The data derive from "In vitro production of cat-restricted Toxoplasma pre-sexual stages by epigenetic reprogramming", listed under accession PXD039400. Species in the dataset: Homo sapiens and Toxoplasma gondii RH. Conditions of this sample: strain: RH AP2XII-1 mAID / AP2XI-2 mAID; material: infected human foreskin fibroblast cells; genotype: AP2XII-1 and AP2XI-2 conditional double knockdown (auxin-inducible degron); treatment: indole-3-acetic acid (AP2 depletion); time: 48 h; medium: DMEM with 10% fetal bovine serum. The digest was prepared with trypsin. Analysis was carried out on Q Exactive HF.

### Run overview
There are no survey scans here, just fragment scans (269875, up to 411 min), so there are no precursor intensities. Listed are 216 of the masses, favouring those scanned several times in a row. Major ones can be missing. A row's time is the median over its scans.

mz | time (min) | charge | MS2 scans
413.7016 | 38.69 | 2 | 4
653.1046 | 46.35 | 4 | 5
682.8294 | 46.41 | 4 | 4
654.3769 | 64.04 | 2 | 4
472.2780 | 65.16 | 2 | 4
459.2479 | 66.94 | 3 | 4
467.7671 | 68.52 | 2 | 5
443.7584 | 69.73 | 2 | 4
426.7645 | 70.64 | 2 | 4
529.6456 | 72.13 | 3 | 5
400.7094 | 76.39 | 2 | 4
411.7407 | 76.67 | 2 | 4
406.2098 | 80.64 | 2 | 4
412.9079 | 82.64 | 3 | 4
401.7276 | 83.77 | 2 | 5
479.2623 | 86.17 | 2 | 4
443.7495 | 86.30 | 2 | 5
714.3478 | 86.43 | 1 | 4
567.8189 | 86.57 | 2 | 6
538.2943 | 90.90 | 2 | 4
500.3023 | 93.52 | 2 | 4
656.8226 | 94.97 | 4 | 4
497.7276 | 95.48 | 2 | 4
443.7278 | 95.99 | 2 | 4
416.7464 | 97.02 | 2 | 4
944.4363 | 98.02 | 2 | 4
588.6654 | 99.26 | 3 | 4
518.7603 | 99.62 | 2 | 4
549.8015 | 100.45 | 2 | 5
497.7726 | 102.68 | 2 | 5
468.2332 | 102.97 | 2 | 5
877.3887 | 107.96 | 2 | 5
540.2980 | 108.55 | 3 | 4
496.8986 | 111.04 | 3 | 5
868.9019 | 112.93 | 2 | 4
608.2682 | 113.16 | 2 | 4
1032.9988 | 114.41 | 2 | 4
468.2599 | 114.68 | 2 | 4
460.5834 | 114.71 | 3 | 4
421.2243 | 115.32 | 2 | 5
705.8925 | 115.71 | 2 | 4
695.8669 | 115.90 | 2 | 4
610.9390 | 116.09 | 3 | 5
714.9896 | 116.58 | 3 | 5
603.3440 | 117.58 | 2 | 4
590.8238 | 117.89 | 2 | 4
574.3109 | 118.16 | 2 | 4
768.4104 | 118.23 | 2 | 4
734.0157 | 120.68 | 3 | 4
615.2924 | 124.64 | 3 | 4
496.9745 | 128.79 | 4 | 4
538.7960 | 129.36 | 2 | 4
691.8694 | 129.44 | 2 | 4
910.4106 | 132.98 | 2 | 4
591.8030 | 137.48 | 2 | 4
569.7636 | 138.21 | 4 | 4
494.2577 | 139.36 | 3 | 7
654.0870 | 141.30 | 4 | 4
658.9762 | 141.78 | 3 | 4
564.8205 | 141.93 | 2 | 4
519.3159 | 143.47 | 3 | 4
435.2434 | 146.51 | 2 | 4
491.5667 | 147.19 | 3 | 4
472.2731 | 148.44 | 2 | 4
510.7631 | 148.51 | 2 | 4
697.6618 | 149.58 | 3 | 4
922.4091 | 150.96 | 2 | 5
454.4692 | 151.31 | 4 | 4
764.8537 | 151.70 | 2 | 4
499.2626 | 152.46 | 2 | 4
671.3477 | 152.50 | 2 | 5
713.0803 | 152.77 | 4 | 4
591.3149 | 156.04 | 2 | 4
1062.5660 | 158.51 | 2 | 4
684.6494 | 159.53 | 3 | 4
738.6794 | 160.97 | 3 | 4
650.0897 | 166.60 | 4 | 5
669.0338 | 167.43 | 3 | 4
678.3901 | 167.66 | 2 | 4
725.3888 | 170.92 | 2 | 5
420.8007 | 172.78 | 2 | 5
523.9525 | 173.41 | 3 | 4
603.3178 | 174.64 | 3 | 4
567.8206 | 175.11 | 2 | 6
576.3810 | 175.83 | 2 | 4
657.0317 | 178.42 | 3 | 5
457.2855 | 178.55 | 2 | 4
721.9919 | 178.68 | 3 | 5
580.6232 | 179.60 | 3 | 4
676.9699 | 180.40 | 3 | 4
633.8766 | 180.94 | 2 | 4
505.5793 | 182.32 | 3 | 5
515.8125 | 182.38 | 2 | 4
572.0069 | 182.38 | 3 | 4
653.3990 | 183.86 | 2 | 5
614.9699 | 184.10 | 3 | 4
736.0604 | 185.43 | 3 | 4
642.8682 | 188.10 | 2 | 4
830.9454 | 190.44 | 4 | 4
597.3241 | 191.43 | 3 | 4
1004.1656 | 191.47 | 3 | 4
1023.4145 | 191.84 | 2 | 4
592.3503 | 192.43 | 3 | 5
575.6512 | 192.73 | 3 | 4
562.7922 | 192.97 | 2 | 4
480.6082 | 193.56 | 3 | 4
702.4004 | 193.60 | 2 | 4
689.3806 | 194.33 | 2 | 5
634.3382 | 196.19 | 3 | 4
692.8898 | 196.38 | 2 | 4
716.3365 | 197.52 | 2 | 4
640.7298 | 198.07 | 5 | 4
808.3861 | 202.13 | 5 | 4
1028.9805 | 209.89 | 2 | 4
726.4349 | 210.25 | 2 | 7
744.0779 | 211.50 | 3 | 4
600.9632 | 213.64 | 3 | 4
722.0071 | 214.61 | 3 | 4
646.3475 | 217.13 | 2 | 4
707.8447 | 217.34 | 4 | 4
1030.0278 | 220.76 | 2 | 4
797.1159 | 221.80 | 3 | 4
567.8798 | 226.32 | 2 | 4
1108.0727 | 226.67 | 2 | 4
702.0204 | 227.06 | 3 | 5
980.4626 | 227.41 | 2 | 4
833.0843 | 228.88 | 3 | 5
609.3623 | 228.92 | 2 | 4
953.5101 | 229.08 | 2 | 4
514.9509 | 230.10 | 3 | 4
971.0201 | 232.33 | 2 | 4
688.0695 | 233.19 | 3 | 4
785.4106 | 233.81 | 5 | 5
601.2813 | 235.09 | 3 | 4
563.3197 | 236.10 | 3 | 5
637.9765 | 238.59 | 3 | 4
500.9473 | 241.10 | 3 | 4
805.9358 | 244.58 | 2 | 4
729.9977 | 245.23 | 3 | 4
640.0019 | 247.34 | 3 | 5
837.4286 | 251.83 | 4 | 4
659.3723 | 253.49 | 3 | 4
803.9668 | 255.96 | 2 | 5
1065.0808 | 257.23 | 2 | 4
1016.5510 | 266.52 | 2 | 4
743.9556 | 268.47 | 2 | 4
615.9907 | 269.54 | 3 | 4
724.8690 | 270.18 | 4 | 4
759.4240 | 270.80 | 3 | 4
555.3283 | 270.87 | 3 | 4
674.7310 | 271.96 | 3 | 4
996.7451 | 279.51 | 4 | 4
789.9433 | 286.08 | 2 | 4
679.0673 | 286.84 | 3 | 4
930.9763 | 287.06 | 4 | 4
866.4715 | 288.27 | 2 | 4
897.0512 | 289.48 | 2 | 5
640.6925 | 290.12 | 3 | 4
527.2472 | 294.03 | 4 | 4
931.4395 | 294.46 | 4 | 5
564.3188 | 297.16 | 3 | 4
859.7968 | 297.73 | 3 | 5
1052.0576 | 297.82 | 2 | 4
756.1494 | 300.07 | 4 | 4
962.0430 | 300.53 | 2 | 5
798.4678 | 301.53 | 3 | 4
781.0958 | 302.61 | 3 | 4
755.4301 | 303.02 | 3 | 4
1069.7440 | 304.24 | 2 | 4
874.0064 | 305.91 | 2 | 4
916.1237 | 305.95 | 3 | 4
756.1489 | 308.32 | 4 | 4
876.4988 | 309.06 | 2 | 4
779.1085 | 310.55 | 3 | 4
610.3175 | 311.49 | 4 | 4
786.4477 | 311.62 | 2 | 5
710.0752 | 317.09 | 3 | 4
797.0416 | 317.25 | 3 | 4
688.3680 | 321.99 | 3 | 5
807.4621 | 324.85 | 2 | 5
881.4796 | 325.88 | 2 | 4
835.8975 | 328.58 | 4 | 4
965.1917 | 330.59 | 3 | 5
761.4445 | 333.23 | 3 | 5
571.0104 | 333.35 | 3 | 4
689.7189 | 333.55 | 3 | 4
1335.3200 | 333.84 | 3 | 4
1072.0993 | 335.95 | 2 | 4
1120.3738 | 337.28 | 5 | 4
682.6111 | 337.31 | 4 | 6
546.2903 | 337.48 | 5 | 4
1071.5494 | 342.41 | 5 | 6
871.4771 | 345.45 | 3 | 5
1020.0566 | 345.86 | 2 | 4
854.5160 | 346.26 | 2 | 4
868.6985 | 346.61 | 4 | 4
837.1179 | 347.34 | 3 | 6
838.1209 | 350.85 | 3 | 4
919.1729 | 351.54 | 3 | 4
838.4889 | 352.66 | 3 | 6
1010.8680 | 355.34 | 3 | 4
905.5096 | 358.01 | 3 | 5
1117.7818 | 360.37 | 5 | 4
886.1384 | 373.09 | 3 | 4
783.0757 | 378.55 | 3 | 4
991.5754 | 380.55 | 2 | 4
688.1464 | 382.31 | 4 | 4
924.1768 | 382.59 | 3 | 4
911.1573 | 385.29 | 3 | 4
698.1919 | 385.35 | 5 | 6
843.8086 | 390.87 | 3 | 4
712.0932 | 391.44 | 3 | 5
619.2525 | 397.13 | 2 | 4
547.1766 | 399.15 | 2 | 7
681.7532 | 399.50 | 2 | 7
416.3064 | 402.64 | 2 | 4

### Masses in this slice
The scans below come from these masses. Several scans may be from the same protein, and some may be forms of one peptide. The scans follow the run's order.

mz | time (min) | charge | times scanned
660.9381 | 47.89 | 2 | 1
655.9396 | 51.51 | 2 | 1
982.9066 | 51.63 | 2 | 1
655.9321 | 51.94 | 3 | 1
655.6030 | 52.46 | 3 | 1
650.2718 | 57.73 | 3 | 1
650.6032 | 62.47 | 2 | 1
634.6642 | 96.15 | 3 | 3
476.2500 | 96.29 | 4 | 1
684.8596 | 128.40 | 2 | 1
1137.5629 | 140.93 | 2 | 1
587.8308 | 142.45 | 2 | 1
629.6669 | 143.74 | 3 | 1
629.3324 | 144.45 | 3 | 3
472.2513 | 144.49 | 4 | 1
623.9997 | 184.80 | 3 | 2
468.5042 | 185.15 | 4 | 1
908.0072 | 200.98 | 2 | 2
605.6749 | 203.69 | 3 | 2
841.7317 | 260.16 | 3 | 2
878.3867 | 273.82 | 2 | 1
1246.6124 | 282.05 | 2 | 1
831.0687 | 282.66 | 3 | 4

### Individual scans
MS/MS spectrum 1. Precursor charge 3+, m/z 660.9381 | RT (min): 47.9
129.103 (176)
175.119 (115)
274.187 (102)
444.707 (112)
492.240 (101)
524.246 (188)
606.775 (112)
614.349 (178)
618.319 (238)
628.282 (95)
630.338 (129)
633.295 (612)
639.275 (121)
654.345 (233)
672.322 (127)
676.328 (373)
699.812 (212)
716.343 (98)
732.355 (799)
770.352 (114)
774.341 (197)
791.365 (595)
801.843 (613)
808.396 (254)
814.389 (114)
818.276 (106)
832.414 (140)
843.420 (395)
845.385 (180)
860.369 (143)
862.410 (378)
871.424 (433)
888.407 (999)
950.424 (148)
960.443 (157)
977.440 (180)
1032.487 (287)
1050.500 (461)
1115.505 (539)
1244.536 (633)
Peptide call: GAGEGM[Oxidation]GEGGDM[Oxidation]NGDWRPR (prob. 60%); else anything else (prob. 40%)
Source protein: Ribosomal protein RPS10 (BN1205_055450, B9PX63, Toxoplasma gondii), if the peptide is right
Annotated peaks: y8 2+ at 524.246 | y4 at 614.349 | y1 at 175.119 | y8-CH4SO 2+ at 492.240

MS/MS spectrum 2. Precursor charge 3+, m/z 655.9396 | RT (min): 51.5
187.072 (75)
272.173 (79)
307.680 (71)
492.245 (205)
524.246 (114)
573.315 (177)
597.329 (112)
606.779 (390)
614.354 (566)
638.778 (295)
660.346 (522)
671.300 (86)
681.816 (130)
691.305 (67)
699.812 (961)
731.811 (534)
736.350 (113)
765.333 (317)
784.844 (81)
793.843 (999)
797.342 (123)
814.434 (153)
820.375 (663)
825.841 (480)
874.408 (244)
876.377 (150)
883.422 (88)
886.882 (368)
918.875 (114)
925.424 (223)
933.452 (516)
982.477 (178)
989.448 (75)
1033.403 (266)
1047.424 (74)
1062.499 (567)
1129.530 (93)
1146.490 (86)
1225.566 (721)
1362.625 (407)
Peptide call: GAGEGMGEGGDM[Oxidation]NGDWRPR with an M+1 precursor (prob. 90%)
Source protein: Ribosomal protein RPS10 (BN1205_055450, B9PX63, Toxoplasma gondii)
Annotated peaks: y15-CH4SO 2+ at 793.843 | y13-CH4SO 2+ at 699.812 | y4 at 614.354 | y13 2+ at 731.811 | y15 2+ at 825.841 | y11-CH4SO 2+ at 606.779 | y11 2+ at 638.778 | y8-CH4SO 2+ at 492.245 | y8 2+ at 524.246 | y17 2+ at 918.875 | y4-NH3 at 597.329 | y7-NH3 at 883.422 | y2 at 272.173 | y4 2+ at 307.680

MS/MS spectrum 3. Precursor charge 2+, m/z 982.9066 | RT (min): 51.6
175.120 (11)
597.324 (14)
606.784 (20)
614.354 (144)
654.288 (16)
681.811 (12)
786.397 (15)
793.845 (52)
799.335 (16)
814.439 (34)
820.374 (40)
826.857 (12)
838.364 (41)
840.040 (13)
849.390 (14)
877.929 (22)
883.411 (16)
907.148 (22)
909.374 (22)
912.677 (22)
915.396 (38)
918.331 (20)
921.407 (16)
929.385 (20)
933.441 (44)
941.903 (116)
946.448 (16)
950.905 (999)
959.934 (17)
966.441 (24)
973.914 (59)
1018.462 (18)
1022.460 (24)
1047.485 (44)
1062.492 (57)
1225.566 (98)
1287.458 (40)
Peptide call: GAGEGMGEGGDM[Oxidation]NGDWRPR (prob. 60%); else anything else (prob. 40%)
Source protein: Ribosomal protein RPS10 (BN1205_055450, B9PX63, Toxoplasma gondii), if the peptide is right
Annotated peaks: p-CH4SO 2+ at 950.905 | y4 at 614.354 | y8 at 1047.485 | b15-CH4SO at 1287.458 | b11 at 918.331 | y4-NH3 at 597.324 | y1 at 175.120

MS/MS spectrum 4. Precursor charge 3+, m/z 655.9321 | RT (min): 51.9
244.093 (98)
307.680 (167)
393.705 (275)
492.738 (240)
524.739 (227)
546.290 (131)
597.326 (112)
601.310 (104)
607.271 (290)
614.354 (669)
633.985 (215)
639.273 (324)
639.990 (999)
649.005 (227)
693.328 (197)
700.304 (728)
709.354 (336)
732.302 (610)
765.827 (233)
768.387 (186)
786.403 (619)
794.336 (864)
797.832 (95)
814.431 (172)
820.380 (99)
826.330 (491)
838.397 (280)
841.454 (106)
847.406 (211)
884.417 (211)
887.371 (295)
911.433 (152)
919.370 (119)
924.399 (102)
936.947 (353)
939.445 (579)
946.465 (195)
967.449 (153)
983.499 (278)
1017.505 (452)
Peptide call: GAGEGMGEGGDM[Oxidation]N[Deamidated]GDWRPR (prob. 90%)
Source protein: Ribosomal protein RPS10 (BN1205_055450, B9PX63, Toxoplasma gondii)
Annotated peaks: y15-CH4SO 2+ at 794.336 | y13-CH4SO 2+ at 700.304 | y4 at 614.354 | y6 at 786.403 | y13 2+ at 732.302 | y15 2+ at 826.330 | y11 2+ at 639.273 | y17-CH4SO 2+ at 887.371 | y11-CH4SO 2+ at 607.271 | y6 2+ at 393.705 | y8-CH4SO 2+ at 492.738 | y14-CH4SO 2+ at 765.827 | y8 2+ at 524.739 | y6-H2O at 768.387 | y4 2+ at 307.680 | y17 2+ at 919.370 | y4-NH3 at 597.326 | internal GEG at 244.093 | y14 2+ at 797.832

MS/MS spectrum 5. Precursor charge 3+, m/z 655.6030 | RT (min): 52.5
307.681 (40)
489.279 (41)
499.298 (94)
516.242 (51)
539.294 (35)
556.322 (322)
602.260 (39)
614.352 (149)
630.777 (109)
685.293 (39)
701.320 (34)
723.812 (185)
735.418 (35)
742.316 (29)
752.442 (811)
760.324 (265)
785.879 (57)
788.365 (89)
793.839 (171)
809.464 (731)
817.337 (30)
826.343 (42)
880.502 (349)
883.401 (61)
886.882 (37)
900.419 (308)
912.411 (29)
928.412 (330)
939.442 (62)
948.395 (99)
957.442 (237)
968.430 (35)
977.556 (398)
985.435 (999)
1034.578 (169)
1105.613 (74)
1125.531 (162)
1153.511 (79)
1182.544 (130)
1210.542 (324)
Peptide call: GAGEGM[Oxidation]GEGGDMNGDWRPR (prob. 90%)
Source protein: Ribosomal protein RPS10 (BN1205_055450, B9PX63, Toxoplasma gondii)
Annotated peaks: y13 2+ at 723.812 | y4 at 614.352 | y11 2+ at 630.777 | y7-NH3 at 883.401 | y8 2+ at 516.242 | y4 2+ at 307.681 | y10 2+ at 602.260 | y15-NH3 2+ at 817.337
Probable co-eluting peptide: SGDRGETGPAGPAGPVGPVGAR (3+, m/z 654.67): y5 at 499.298 | y6 at 556.322 | y8 at 752.442 | b8 at 760.324 | y9 at 809.464 | y10 at 880.502 | b10 at 928.412 | y11 at 977.556 | b11 at 985.435 | y12 at 1034.578 | y13 at 1105.613 | b14 at 1210.542

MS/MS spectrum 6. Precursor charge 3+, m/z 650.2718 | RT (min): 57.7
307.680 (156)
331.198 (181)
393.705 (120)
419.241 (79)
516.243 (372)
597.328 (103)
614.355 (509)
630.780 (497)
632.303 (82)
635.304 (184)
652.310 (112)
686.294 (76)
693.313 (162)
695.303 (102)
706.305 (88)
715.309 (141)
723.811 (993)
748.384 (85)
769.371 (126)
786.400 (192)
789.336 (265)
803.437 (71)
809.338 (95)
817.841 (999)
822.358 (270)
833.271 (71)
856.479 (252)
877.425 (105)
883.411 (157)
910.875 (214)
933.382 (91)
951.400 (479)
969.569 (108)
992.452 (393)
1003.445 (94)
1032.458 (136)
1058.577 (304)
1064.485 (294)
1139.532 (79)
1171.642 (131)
Compared with scan 5, the neutral mass is about 15.99 Da lighter. The peaks in common include scan 5's y4, y4 2+, y8 2+, y11 2+ and y13 2+.
Peptide call: GAGEGMGEGGDMNGDWRPR (prob. 99%)
Source protein: Ribosomal protein RPS10 (BN1205_055450, B9PX63, Toxoplasma gondii)
Annotated peaks: y15 2+ at 817.841 | y13 2+ at 723.811 | y4 at 614.355 | y11 2+ at 630.780 | y8 2+ at 516.243 | y14 2+ at 789.336 | y17 2+ at 910.875 | y6 at 786.400 | y7-NH3 at 883.411 | y4 2+ at 307.680 | y13-NH3 2+ at 715.309 | y6-NH3 at 769.371 | y6 2+ at 393.705 | y4-NH3 at 597.328 | y12 2+ at 695.303 | y15-NH3 2+ at 809.338 | y12-H2O 2+ at 686.294

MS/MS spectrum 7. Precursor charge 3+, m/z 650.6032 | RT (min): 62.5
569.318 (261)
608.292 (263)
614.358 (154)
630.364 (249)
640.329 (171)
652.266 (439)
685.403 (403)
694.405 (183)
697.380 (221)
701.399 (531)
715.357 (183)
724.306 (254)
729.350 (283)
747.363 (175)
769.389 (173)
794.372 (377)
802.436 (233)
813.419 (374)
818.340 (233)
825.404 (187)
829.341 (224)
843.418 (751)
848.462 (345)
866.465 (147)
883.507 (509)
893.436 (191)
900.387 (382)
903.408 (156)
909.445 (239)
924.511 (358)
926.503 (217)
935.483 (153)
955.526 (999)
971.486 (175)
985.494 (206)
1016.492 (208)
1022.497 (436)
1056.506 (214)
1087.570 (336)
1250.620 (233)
Peptide call: GAGEGMGEGGDMN[Deamidated]GDWRPR (prob. 45%); else anything else (prob. 55%)
Source protein: Ribosomal protein RPS10 (BN1205_055450, B9PX63, Toxoplasma gondii), if the peptide is right
Annotated peaks: y13 2+ at 724.306 | y15 2+ at 818.340 | y6-NH3 at 769.389 | y4 at 614.358

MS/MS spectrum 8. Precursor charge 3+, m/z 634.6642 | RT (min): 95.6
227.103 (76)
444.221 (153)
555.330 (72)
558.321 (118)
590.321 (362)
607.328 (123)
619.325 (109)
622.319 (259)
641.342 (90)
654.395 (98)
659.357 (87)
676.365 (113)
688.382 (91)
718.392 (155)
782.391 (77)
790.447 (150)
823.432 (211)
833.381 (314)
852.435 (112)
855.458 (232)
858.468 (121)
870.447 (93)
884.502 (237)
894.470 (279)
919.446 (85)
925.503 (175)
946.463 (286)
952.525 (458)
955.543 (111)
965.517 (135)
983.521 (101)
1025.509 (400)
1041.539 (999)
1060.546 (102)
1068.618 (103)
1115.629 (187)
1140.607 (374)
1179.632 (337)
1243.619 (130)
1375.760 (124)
Peptide call: HPEVPVPNLHVM[Oxidation]M[Oxidation]TLR (prob. 90%)
Source protein: Ribosomal protein RPS10 (BN1205_055450, B9PX63, Toxoplasma gondii)
Annotated peaks: y10-CH4SO 2+ at 590.321 | y10-CH4SO at 1179.632 | y10 2+ at 622.319 | y6-CH4SO at 718.392 | b9-H2O at 965.517 | y10 at 1243.619 | y12-CH4SO at 1375.760 | b8-H2O at 852.435 | a9 at 955.543 | y5-CH4SO at 619.325 | b9 at 983.521 | b8 at 870.447 | b6-H2O at 641.342 | b6 at 659.357 | y7 at 919.446 | y6 at 782.391

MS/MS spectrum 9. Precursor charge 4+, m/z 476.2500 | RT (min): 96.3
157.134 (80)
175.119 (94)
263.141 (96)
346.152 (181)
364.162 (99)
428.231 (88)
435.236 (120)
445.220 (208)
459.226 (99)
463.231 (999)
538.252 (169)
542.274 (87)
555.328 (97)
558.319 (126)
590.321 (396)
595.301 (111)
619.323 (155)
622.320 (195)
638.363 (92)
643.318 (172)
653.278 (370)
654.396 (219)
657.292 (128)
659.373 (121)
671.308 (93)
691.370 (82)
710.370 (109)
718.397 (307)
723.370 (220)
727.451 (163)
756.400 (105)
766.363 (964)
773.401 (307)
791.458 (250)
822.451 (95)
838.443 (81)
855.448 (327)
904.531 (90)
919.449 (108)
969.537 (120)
Peptide call: HPEVPVPNLHVM[Oxidation]M[Oxidation]TLR (prob. 90%)
Source protein: Ribosomal protein RPS10 (BN1205_055450, B9PX63, Toxoplasma gondii)
Annotated peaks: b4 at 463.231 | y10-CH4SO 2+ at 590.321 | y7-CH4SO at 855.448 | y6-CH4SO at 718.397 | b4-H2O at 445.220 | y10 2+ at 622.320 | b3-H2O at 346.152 | y5-CH4SO at 619.323 | a4 at 435.236 | y7 at 919.449 | b7 at 756.400 | b3 at 364.162 | y1 at 175.119 | b5-H2O at 542.274

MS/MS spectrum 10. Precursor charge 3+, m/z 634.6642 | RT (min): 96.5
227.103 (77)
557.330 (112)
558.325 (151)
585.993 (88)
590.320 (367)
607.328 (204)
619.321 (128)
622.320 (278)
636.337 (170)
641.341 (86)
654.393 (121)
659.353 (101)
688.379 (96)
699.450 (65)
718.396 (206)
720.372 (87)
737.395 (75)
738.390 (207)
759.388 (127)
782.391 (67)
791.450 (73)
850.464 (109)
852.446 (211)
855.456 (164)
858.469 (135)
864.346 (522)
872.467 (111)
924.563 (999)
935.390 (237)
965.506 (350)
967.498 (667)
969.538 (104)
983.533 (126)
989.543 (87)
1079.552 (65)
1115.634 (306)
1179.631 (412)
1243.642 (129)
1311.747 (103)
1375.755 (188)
The same precursor as scan 8. Recurring here: scan 8's b6, b9, y6, y10 and y10 2+.
Peptide call: HPEVPVPNLHVM[Oxidation]M[Oxidation]TLR (prob. 90%)
Source protein: Ribosomal protein RPS10 (BN1205_055450, B9PX63, Toxoplasma gondii)
Annotated peaks: y10-CH4SO at 1179.631 | y10-CH4SO 2+ at 590.320 | y10 2+ at 622.320 | b8-H2O at 852.446 | b7-H2O at 738.390 | y6-CH4SO at 718.396 | y12-CH4SO at 1375.755 | y7-CH4SO at 855.456 | y10 at 1243.642 | y5-CH4SO at 619.321 | b9 at 983.533 | b6 at 659.353 | b6-H2O at 641.341 | y6 at 782.391

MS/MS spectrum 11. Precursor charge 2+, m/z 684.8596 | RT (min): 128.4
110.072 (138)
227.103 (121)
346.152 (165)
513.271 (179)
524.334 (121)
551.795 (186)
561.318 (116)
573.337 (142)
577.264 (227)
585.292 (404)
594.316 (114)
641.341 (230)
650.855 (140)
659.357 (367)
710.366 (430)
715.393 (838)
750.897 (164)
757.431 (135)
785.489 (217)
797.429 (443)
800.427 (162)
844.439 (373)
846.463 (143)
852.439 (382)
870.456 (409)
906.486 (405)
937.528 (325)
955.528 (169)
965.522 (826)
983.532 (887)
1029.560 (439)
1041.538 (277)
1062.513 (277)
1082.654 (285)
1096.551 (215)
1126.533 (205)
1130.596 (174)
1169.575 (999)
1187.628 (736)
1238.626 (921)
Against scan 8, the neutral mass is about 533.27 Da lighter. The peaks in common include scan 8's b6, b8 and b9. Shifted by that mass: scan 8's y10 to 710.366 (y6 here).
Peptide call: HPEVPVPNLHVM (prob. 80%); else anything else (prob. 20%)
Source protein: Ribosomal protein RPS10 (BN1205_055450, B9PX63, Toxoplasma gondii), if the peptide is right
Annotated peaks: b9 at 983.532 | b9-H2O at 965.522 | y6 at 710.366 | b8 at 870.456 | y8 at 906.486 | b8-H2O at 852.439 | b6 at 659.357 | b6-H2O at 641.341 | b10-H2O 2+ at 551.795 | b3-H2O at 346.152 | Imm-H at 110.072 | internal PNLHV at 561.318

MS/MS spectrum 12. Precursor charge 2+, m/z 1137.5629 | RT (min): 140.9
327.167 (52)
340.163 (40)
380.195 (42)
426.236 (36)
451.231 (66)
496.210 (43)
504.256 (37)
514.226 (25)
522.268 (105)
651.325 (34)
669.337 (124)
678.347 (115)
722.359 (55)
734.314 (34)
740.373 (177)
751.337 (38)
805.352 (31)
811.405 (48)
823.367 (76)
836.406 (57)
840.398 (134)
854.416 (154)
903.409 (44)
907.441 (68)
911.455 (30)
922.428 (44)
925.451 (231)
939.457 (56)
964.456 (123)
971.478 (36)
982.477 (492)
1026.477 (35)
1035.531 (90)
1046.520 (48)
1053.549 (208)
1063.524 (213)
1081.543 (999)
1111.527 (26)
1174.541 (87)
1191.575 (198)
Peptide call: no peptide assigned
Several fragments fit a peptide of similar m/z: ELHAAFANAGVPQNSSPSAAVSF (2+, m/z 1136.56): b3 at 380.195 | b4 at 451.231 | b5 at 522.268 | b6 at 669.337 | y7 at 678.347 | b7 at 740.373 | b8 at 854.416 | b9 at 925.451 | b10 at 982.477 | b11 at 1081.543

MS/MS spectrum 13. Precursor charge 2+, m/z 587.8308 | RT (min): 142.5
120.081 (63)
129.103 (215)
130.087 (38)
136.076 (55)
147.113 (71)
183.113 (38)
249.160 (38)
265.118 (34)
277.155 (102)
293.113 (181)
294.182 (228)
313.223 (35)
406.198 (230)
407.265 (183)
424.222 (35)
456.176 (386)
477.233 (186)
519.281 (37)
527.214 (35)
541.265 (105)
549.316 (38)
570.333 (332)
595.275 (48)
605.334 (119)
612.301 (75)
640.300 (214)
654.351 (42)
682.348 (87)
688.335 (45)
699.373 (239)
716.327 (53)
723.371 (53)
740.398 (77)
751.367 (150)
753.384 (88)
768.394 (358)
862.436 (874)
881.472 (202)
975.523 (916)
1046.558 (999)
Peptide call: KAIYEYLFK (prob. 99%)
Source protein: Ribosomal protein RPS10 (BN1205_055450, B9PX63, Toxoplasma gondii)
Annotated peaks: y8 at 1046.558 | y7 at 975.523 | y6 at 862.436 | internal YEY at 456.176 | b6 at 768.394 | y4 at 570.333 | y5 at 699.373 | internal IYE at 406.198 | y2 at 294.182 | y1-H2O at 129.103 | b7 at 881.472 | internal AIYE at 477.233 | y3 at 407.265 | internal YE at 293.113 | b6-NH3 at 751.367 | b5 at 605.334 | y2-NH3 at 277.155 | y5-NH3 at 682.348 | a6 at 740.398 | y1 at 147.113 | Imm-F at 120.081 | Imm-Y at 136.076 | b2-NH3 at 183.113 | y1-NH3 at 130.087 | internal YLF at 424.222 | b3 at 313.223 | internal YE-CO at 265.118

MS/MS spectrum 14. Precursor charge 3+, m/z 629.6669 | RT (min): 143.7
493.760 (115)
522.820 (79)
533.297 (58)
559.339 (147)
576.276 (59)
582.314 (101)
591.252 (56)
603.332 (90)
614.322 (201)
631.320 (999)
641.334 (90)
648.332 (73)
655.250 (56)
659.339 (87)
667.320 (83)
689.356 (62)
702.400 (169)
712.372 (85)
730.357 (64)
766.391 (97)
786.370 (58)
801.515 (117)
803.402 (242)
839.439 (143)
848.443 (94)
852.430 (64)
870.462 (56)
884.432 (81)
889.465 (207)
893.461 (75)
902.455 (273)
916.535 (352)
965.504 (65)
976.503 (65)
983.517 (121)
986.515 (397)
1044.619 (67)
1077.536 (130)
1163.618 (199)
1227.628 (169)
Peptide call: HPEVPVPNLHVMM[Oxidation]TLR with an M+1 precursor (prob. 45%); else HPEVPVPNLHVM[Oxidation]MTLR with an M+1 precursor (prob. 40%); else anything else (prob. 15%)
The fragments leave the site open.
Source protein: Ribosomal protein RPS10 (BN1205_055450, B9PX63, Toxoplasma gondii)
Annotated peaks for the first candidate: y10 2+ at 614.322 | y10 at 1227.628 | b9 at 983.517 | y10-CH4SO 2+ at 582.314 | y6 at 766.391 | b6-H2O at 641.334 | b6 at 659.339 | y12 2+ at 712.372 | y5 at 667.320 | b9-H2O at 965.504 | b8-H2O at 852.430 | b8 at 870.462

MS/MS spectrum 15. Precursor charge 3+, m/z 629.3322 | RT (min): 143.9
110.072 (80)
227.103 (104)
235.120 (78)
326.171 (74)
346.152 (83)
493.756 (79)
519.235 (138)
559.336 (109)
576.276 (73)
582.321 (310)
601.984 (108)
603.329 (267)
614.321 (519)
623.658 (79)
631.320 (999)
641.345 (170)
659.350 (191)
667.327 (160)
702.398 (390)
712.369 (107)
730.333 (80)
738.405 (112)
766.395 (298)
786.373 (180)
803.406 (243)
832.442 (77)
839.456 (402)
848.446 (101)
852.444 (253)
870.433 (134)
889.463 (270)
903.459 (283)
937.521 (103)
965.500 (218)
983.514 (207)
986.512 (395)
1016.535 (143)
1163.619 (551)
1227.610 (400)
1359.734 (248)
Peptide call: HPEVPVPNLHVMM[Oxidation]TLR (prob. 50%); else HPEVPVPNLHVM[Oxidation]MTLR (prob. 40%)
The fragments leave the site open.
Source protein: Ribosomal protein RPS10 (BN1205_055450, B9PX63, Toxoplasma gondii)
Annotated peaks for the first candidate: y10 2+ at 614.321 | y7-CH4SO at 839.456 | y10 at 1227.610 | y6-CH4SO at 702.398 | y10-CH4SO 2+ at 582.321 | y6 at 766.395 | y7 at 903.459 | y5-CH4SO at 603.329 | b8-H2O at 852.444 | b9 at 983.514 | b6 at 659.350 | b6-H2O at 641.345 | y5 at 667.327 | y8 at 1016.535 | b8 at 870.433 | b7-H2O at 738.405 | y12 2+ at 712.369 | b3-H2O at 346.152 | Imm-H at 110.072 | p-NH3 3+ at 623.658 | b2 at 235.120 | internal PEV at 326.171

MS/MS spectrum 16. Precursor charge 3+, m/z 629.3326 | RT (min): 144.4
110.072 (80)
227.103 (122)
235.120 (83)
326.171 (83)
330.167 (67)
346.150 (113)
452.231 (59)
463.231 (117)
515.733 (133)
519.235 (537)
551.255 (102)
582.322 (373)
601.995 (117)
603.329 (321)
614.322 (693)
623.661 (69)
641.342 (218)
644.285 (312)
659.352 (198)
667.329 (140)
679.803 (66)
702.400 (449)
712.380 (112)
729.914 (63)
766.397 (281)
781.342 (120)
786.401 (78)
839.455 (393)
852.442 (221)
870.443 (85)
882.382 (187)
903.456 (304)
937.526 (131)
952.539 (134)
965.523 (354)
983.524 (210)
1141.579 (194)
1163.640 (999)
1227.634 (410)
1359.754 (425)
Peptide call: HPEVPVPNLHVMM[Oxidation]TLR (prob. 50%); else HPEVPVPNLHVM[Oxidation]MTLR (prob. 40%)
The fragments leave the site open.
Source protein: Ribosomal protein RPS10 (BN1205_055450, B9PX63, Toxoplasma gondii)
Annotated peaks for the first candidate: y10-CH4SO at 1163.640 | y10 2+ at 614.322 | y6-CH4SO at 702.400 | y12-CH4SO at 1359.754 | y10 at 1227.634 | y7-CH4SO at 839.455 | y10-CH4SO 2+ at 582.322 | b9-H2O at 965.523 | y5-CH4SO at 603.329 | y7 at 903.456 | y6 at 766.397 | b8-H2O at 852.442 | b6-H2O at 641.342 | b9 at 983.524 | b6 at 659.352 | y5 at 667.329 | y8-CH4SO at 952.539 | internal PE at 227.103 | b4 at 463.231 | b3-H2O at 346.150 | y12 2+ at 712.380 | b8 at 870.443 | b2 at 235.120 | internal PEV at 326.171 | Imm-H at 110.072 | p-NH3 3+ at 623.661 | y7 2+ at 452.231

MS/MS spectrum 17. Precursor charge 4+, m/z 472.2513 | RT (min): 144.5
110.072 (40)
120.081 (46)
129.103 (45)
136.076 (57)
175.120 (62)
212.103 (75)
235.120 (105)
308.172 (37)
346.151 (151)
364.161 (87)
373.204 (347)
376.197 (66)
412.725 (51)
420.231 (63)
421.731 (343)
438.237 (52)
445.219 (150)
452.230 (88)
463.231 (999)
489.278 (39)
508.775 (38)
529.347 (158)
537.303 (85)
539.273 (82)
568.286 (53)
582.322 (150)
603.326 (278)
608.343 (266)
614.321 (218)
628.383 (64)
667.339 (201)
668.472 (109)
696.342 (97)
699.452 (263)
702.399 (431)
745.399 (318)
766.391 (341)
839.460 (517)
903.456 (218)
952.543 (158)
Compared with scan 8, the neutral mass is about 15.99 Da lighter. Shifted by that mass, divided by the ion's charge: scan 8's y6 to 766.391, y7 to 903.456, y10 2+ to 614.321.
Peptide call: HPEVPVPNLHVMM[Oxidation]TLR (prob. 60%); else HPEVPVPNLHVM[Oxidation]MTLR (prob. 35%)
The fragments leave the site open.
Source protein: Ribosomal protein RPS10 (BN1205_055450, B9PX63, Toxoplasma gondii)
Annotated peaks for the first candidate: b4 at 463.231 | y7-CH4SO at 839.460 | y6-CH4SO at 702.399 | y6 at 766.391 | y5-CH4SO at 603.326 | y7 at 903.456 | y10 2+ at 614.321 | y8-CH4SO at 952.543 | b3-H2O at 346.151 | b4-H2O at 445.219 | y10-CH4SO 2+ at 582.322 | b2 at 235.120 | y7 2+ at 452.230 | b3 at 364.161 | y7-CH4SO 2+ at 420.231 | y1 at 175.120 | Imm-H at 110.072 | y8 2+ at 508.775

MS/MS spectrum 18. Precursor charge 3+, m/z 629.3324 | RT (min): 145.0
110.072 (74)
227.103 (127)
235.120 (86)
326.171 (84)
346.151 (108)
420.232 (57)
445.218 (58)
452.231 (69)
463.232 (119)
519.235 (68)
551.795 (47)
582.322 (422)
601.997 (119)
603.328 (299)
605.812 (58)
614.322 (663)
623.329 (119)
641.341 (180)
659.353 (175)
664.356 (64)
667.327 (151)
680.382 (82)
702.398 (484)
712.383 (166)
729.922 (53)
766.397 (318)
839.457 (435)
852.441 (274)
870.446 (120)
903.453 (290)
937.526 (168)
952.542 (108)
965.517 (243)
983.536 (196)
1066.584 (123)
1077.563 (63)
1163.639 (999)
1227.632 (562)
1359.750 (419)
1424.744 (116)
Peptide call: HPEVPVPNLHVMM[Oxidation]TLR (prob. 50%); else HPEVPVPNLHVM[Oxidation]MTLR (prob. 40%)
The fragments leave the site open.
Source protein: Ribosomal protein RPS10 (BN1205_055450, B9PX63, Toxoplasma gondii)
Annotated peaks for the first candidate: y10-CH4SO at 1163.639 | y10 2+ at 614.322 | y10 at 1227.632 | y6-CH4SO at 702.398 | y7-CH4SO at 839.457 | y10-CH4SO 2+ at 582.322 | y6 at 766.397 | y5-CH4SO at 603.328 | y7 at 903.453 | b8-H2O at 852.441 | b9-H2O at 965.517 | b9 at 983.536 | b6-H2O at 641.341 | b6 at 659.353 | y12 2+ at 712.383 | y5 at 667.327 | internal PE at 227.103 | y9-CH4SO at 1066.584 | b8 at 870.446 | b4 at 463.232 | p-H2O 3+ at 623.329 | y8-CH4SO at 952.542 | b3-H2O at 346.151 | b2 at 235.120 | internal PEV at 326.171 | y12-CH4SO 2+ at 680.382 | Imm-H at 110.072 | y7 2+ at 452.231 | b4-H2O at 445.218 | y10-NH3 2+ at 605.812 | y7-CH4SO 2+ at 420.232 | b10-H2O 2+ at 551.795

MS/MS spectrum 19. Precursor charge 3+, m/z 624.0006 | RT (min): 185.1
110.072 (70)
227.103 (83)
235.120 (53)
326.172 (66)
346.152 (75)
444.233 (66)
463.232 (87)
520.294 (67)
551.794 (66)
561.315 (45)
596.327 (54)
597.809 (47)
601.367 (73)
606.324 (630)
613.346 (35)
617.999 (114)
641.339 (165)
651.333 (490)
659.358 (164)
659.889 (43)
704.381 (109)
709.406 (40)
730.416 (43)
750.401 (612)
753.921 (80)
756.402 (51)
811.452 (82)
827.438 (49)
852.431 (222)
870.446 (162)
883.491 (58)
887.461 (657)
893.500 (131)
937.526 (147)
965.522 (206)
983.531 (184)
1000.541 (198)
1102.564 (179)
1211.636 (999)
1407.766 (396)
Relative to scan 8, this peptide measures about 31.99 Da lighter. The peaks in common include scan 8's b6, b8 and b9. Shifted by that mass, divided by the ion's charge: that scan's y6 to 750.401, y7 to 887.461, y10 to 1211.636, y10 2+ to 606.324.
Peptide call: HPEVPVPNLHVMMTLR (prob. 99%)
Source protein: Ribosomal protein RPS10 (BN1205_055450, B9PX63, Toxoplasma gondii)
Annotated peaks: y10 at 1211.636 | y7 at 887.461 | y10 2+ at 606.324 | y6 at 750.401 | y5 at 651.333 | y12 at 1407.766 | b8-H2O at 852.431 | b9-H2O at 965.522 | y8 at 1000.541 | b9 at 983.531 | b10-H2O at 1102.564 | b6-H2O at 641.339 | b6 at 659.358 | b8 at 870.446 | p-H2O 3+ at 617.999 | y12 2+ at 704.381 | b4 at 463.232 | internal PE at 227.103 | y13 2+ at 753.921 | b3-H2O at 346.152 | Imm-H at 110.072 | y4 at 520.294 | b10-H2O 2+ at 551.794 | y7 2+ at 444.233 | y5 2+ at 326.172 | b2 at 235.120 | b7 at 756.402 | y10-NH3 2+ at 597.809 | internal PNLHV at 561.315

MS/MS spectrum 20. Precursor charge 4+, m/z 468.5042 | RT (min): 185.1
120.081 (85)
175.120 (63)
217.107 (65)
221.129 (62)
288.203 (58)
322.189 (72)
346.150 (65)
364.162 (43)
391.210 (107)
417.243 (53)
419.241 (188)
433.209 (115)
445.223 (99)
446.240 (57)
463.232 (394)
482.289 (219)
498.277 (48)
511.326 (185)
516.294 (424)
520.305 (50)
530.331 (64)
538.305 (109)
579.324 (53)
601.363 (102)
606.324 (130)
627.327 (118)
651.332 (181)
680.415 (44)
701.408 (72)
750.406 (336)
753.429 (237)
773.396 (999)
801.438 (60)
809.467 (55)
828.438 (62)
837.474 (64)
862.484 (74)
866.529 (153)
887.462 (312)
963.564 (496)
Peptide call: HPEVPVPNLHVMMTLR with an M+1 precursor (prob. 98%)
Source protein: Ribosomal protein RPS10 (BN1205_055450, B9PX63, Toxoplasma gondii)
Annotated peaks: b4 at 463.232 | y6 at 750.406 | y7 at 887.462 | y5 at 651.332 | y10 2+ at 606.324 | b4-H2O at 445.223 | b2-H2O at 217.107 | b3-H2O at 346.150 | y1 at 175.120 | y2 at 288.203 | b3 at 364.162

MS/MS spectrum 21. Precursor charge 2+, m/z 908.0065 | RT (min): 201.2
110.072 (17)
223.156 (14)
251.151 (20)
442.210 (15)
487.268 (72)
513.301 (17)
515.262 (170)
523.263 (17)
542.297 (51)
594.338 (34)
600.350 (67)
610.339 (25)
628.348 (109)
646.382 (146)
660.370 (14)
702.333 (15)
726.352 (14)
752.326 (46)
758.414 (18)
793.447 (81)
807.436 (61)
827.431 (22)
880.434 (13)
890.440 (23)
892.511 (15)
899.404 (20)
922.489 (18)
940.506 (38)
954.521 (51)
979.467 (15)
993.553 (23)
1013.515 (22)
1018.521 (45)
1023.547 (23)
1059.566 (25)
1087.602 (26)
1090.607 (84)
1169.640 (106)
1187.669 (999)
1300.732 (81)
Peptide call: TYLHLPPTVFPSTLTK (prob. 90%)
Source protein: Ribosomal protein RPS10 (BN1205_055450, B9PX63, Toxoplasma gondii)
Annotated peaks: y11 at 1187.669 | b4 at 515.262 | y6 at 646.382 | b5 at 628.348 | b10 at 1169.640 | y10 at 1090.607 | y12 at 1300.732 | y7 at 793.447 | a4 at 487.268 | a5 at 600.350 | internal PPTVF at 542.297 | y11 2+ at 594.338 | b5-H2O at 610.339 | y9 at 993.553 | internal LH at 251.151 | Imm-H at 110.072 | y8 at 892.511 | internal LH-CO at 223.156

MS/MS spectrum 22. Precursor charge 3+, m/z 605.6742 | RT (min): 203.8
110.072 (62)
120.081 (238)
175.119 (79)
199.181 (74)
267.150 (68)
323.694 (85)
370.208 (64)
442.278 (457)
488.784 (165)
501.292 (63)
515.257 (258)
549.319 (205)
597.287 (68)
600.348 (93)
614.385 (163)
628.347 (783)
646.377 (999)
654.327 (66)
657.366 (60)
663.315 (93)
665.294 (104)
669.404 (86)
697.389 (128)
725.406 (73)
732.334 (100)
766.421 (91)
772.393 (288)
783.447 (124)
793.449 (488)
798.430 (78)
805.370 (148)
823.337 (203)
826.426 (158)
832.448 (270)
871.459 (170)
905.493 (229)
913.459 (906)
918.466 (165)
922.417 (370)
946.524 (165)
Same neutral mass as scan 21, in a different charge state, but 3 min later. Recurring here: that scan's b4, b5, y6 and y7.
Peptide call: TYLHLPPTVFPSTLTK (prob. 90%)
Source protein: Ribosomal protein RPS10 (BN1205_055450, B9PX63, Toxoplasma gondii)
Annotated peaks: y6 at 646.377 | b5 at 628.347 | y7 at 793.449 | b4 at 515.257 | Imm-F at 120.081 | b8-H2O at 905.493 | y5 at 549.319 | a5 at 600.348 | y6 2+ at 323.694 | b6 at 725.406 | Imm-H at 110.072

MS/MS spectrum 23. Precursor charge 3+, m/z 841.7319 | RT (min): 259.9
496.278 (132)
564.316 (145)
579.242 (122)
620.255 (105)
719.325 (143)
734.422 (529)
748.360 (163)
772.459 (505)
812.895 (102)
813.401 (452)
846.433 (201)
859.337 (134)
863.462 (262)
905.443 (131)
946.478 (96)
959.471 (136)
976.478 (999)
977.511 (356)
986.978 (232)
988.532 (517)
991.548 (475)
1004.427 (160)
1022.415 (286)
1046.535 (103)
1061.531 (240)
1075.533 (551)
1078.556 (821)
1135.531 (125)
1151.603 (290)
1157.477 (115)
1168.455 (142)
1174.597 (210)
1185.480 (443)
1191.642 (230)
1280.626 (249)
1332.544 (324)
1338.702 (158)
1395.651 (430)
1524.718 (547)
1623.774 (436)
Peptide call: FNW[Dioxidation]QHNYYFLTNEGIEFLR (prob. 80%); else anything else (prob. 20%)
Source protein: Ribosomal protein RPS10 (BN1205_055450, B9PX63, Toxoplasma gondii), if the peptide is right
Annotated peaks: y9 at 1078.556 | y6 at 734.422 | b8 at 1185.480 | y8 at 977.511 | b9 at 1332.544 | b7 at 1022.415 | y7 at 863.462 | y9-NH3 at 1061.531 | y10 at 1191.642 | y7-NH3 at 846.433 | y11 at 1338.702 | y4 at 564.316 | b8-NH3 at 1168.455 | a8 at 1157.477

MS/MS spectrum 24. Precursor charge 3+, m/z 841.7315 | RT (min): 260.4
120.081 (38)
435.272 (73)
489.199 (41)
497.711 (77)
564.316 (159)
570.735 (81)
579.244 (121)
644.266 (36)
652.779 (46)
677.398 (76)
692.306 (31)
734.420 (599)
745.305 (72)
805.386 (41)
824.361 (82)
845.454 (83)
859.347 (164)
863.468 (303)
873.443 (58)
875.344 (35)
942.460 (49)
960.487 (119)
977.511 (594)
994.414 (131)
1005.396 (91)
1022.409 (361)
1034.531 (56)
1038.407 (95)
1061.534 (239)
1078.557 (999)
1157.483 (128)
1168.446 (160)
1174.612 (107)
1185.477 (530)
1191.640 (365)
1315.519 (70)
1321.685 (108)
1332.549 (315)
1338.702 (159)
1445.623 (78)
Peptide call: FNW[Dioxidation]QHNYYFLTNEGIEFLR (prob. 80%); else anything else (prob. 20%)
Source protein: Ribosomal protein RPS10 (BN1205_055450, B9PX63, Toxoplasma gondii), if the peptide is right
Annotated peaks: y9 at 1078.557 | y6 at 734.420 | y8 at 977.511 | b8 at 1185.477 | y10 at 1191.640 | b7 at 1022.409 | b9 at 1332.549 | y7 at 863.468 | y9-NH3 at 1061.534 | b6 at 859.347 | b8-NH3 at 1168.446 | y4 at 564.316 | y11 at 1338.702 | a7 at 994.414 | a8 at 1157.483 | y8-NH3 at 960.487 | y11-NH3 at 1321.685 | y10-NH3 at 1174.612 | b7-NH3 at 1005.396 | y7-H2O at 845.454 | b10 at 1445.623 | y5 at 677.398 | y3 at 435.272 | b5 at 745.305 | b9-NH3 at 1315.519 | Imm-F at 120.081

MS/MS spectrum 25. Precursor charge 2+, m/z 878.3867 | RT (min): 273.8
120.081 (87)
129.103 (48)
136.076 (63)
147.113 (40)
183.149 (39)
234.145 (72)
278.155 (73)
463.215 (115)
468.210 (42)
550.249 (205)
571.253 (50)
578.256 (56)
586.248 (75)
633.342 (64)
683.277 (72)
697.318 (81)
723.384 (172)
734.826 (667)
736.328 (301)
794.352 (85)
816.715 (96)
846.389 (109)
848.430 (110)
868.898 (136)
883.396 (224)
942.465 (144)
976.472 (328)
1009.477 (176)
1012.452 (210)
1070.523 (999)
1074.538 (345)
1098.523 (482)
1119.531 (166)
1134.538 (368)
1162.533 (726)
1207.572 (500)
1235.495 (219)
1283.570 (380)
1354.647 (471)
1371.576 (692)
Peptide call: unassigned

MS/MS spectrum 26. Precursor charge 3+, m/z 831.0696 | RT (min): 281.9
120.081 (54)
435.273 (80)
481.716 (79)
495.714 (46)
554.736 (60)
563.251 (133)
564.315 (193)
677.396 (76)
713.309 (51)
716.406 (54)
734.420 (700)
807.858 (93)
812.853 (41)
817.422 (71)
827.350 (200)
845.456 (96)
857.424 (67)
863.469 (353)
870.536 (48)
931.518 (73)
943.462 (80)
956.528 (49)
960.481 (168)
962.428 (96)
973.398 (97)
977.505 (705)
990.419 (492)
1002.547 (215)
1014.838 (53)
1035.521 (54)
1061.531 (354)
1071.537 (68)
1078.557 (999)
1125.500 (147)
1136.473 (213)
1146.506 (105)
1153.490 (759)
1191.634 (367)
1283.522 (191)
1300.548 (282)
Peptide call: FNWQHNYYFLTNEGIEFLR (prob. 99%)
Source protein: Ribosomal protein RPS10 (BN1205_055450, B9PX63, Toxoplasma gondii)
Annotated peaks: y9 at 1078.557 | b8 at 1153.490 | y8 at 977.505 | y6 at 734.420 | b7 at 990.419 | y10 at 1191.634 | y9-NH3 at 1061.531 | y7 at 863.469 | b9 at 1300.548 | b8-NH3 at 1136.473 | b6 at 827.350 | y4 at 564.315 | b9-NH3 at 1283.522 | y8-NH3 at 960.481 | b7-NH3 at 973.398 | y7-H2O at 845.456 | a7 at 962.428 | y3 at 435.273 | y5 at 677.396 | Imm-F at 120.081 | y6-H2O at 716.406 | b5 at 713.309 | b7 2+ at 495.714

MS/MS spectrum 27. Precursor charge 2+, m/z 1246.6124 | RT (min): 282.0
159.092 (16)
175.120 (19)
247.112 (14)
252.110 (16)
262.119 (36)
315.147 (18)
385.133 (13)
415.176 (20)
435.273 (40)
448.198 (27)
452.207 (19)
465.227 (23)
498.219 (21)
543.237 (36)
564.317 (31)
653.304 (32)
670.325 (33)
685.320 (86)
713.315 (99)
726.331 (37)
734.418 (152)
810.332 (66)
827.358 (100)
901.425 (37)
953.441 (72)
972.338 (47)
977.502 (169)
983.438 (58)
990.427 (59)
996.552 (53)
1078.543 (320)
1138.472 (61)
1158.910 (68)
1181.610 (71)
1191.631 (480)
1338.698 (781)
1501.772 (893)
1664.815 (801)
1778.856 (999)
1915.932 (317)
Peptide call: FNWQHNYYFLTNEGIEFLR with an M+1 precursor (prob. 90%)
Source protein: Ribosomal protein RPS10 (BN1205_055450, B9PX63, Toxoplasma gondii)
Annotated peaks: y14 at 1778.856 | y12 at 1501.772 | y13 at 1664.815 | y11 at 1338.698 | y10 at 1191.631 | y9 at 1078.543 | y15 at 1915.932 | y8 at 977.502 | y6 at 734.418 | b6 at 827.358 | b5 at 713.315 | a5 at 685.320 | b6-NH3 at 810.332 | b7 at 990.427 | y3 at 435.273 | b2 at 262.119 | y4 at 564.317 | b3 at 448.198 | y1 at 175.120 | internal WQ at 315.147 | Imm-W at 159.092 | internal HN at 252.110

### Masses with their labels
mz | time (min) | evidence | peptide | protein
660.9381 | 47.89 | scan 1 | GAGEGM[Oxidation]GEGGDM[Oxidation]NGDWRPR (uncertain) | Ribosomal protein RPS10 (B9PX63), if the peptide is right
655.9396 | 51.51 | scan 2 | GAGEGMGEGGDM[Oxidation]NGDWRPR with an M+1 precursor | Ribosomal protein RPS10 (B9PX63)
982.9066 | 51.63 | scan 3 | GAGEGMGEGGDM[Oxidation]NGDWRPR (uncertain) | Ribosomal protein RPS10 (B9PX63), if the peptide is right
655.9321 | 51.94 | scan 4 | GAGEGMGEGGDM[Oxidation]N[Deamidated]GDWRPR | Ribosomal protein RPS10 (B9PX63)
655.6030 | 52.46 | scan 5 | GAGEGM[Oxidation]GEGGDMNGDWRPR | Ribosomal protein RPS10 (B9PX63)
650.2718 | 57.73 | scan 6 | GAGEGMGEGGDMNGDWRPR | Ribosomal protein RPS10 (B9PX63)
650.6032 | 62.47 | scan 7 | GAGEGMGEGGDMN[Deamidated]GDWRPR (only a guess) | Ribosomal protein RPS10 (B9PX63), if the peptide is right
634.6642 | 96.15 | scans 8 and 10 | HPEVPVPNLHVM[Oxidation]M[Oxidation]TLR | Ribosomal protein RPS10 (B9PX63)
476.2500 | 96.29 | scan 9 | HPEVPVPNLHVM[Oxidation]M[Oxidation]TLR | Ribosomal protein RPS10 (B9PX63)
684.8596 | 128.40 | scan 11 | HPEVPVPNLHVM (uncertain) | Ribosomal protein RPS10 (B9PX63), if the peptide is right
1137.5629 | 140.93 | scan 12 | unlabelled | -
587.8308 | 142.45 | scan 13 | KAIYEYLFK | Ribosomal protein RPS10 (B9PX63)
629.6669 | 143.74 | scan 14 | HPEVPVPNLHVMM[Oxidation]TLR with an M+1 precursor (site uncertain) | Ribosomal protein RPS10 (B9PX63)
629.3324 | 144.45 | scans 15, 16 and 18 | HPEVPVPNLHVMM[Oxidation]TLR (site uncertain) | Ribosomal protein RPS10 (B9PX63)
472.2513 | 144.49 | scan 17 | HPEVPVPNLHVMM[Oxidation]TLR (site uncertain) | Ribosomal protein RPS10 (B9PX63)
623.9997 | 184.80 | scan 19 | HPEVPVPNLHVMMTLR | Ribosomal protein RPS10 (B9PX63)
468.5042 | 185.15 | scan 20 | HPEVPVPNLHVMMTLR with an M+1 precursor | Ribosomal protein RPS10 (B9PX63)
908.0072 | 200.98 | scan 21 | TYLHLPPTVFPSTLTK | Ribosomal protein RPS10 (B9PX63)
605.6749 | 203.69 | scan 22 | TYLHLPPTVFPSTLTK | Ribosomal protein RPS10 (B9PX63)
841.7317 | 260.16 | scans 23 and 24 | FNW[Dioxidation]QHNYYFLTNEGIEFLR (uncertain) | Ribosomal protein RPS10 (B9PX63), if the peptide is right
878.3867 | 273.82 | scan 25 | unlabelled | -
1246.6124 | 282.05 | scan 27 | FNWQHNYYFLTNEGIEFLR with an M+1 precursor | Ribosomal protein RPS10 (B9PX63)
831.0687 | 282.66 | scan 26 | FNWQHNYYFLTNEGIEFLR | Ribosomal protein RPS10 (B9PX63)

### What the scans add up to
- Scans 2, 4, 5, 6, 8, 9, 10, 13, 14, 15, 16, 17, 18, 19, 20, 21, 22, 26 and 27: 5 peptides of Ribosomal protein RPS10 (BN1205_055450, B9PX63, Toxoplasma gondii). These scans cover residues 17-25, 40-55, 67-101 and 110-128 of its 152 residues. Scans 1, 3, 7, 11, 23 and 24 may belong here too.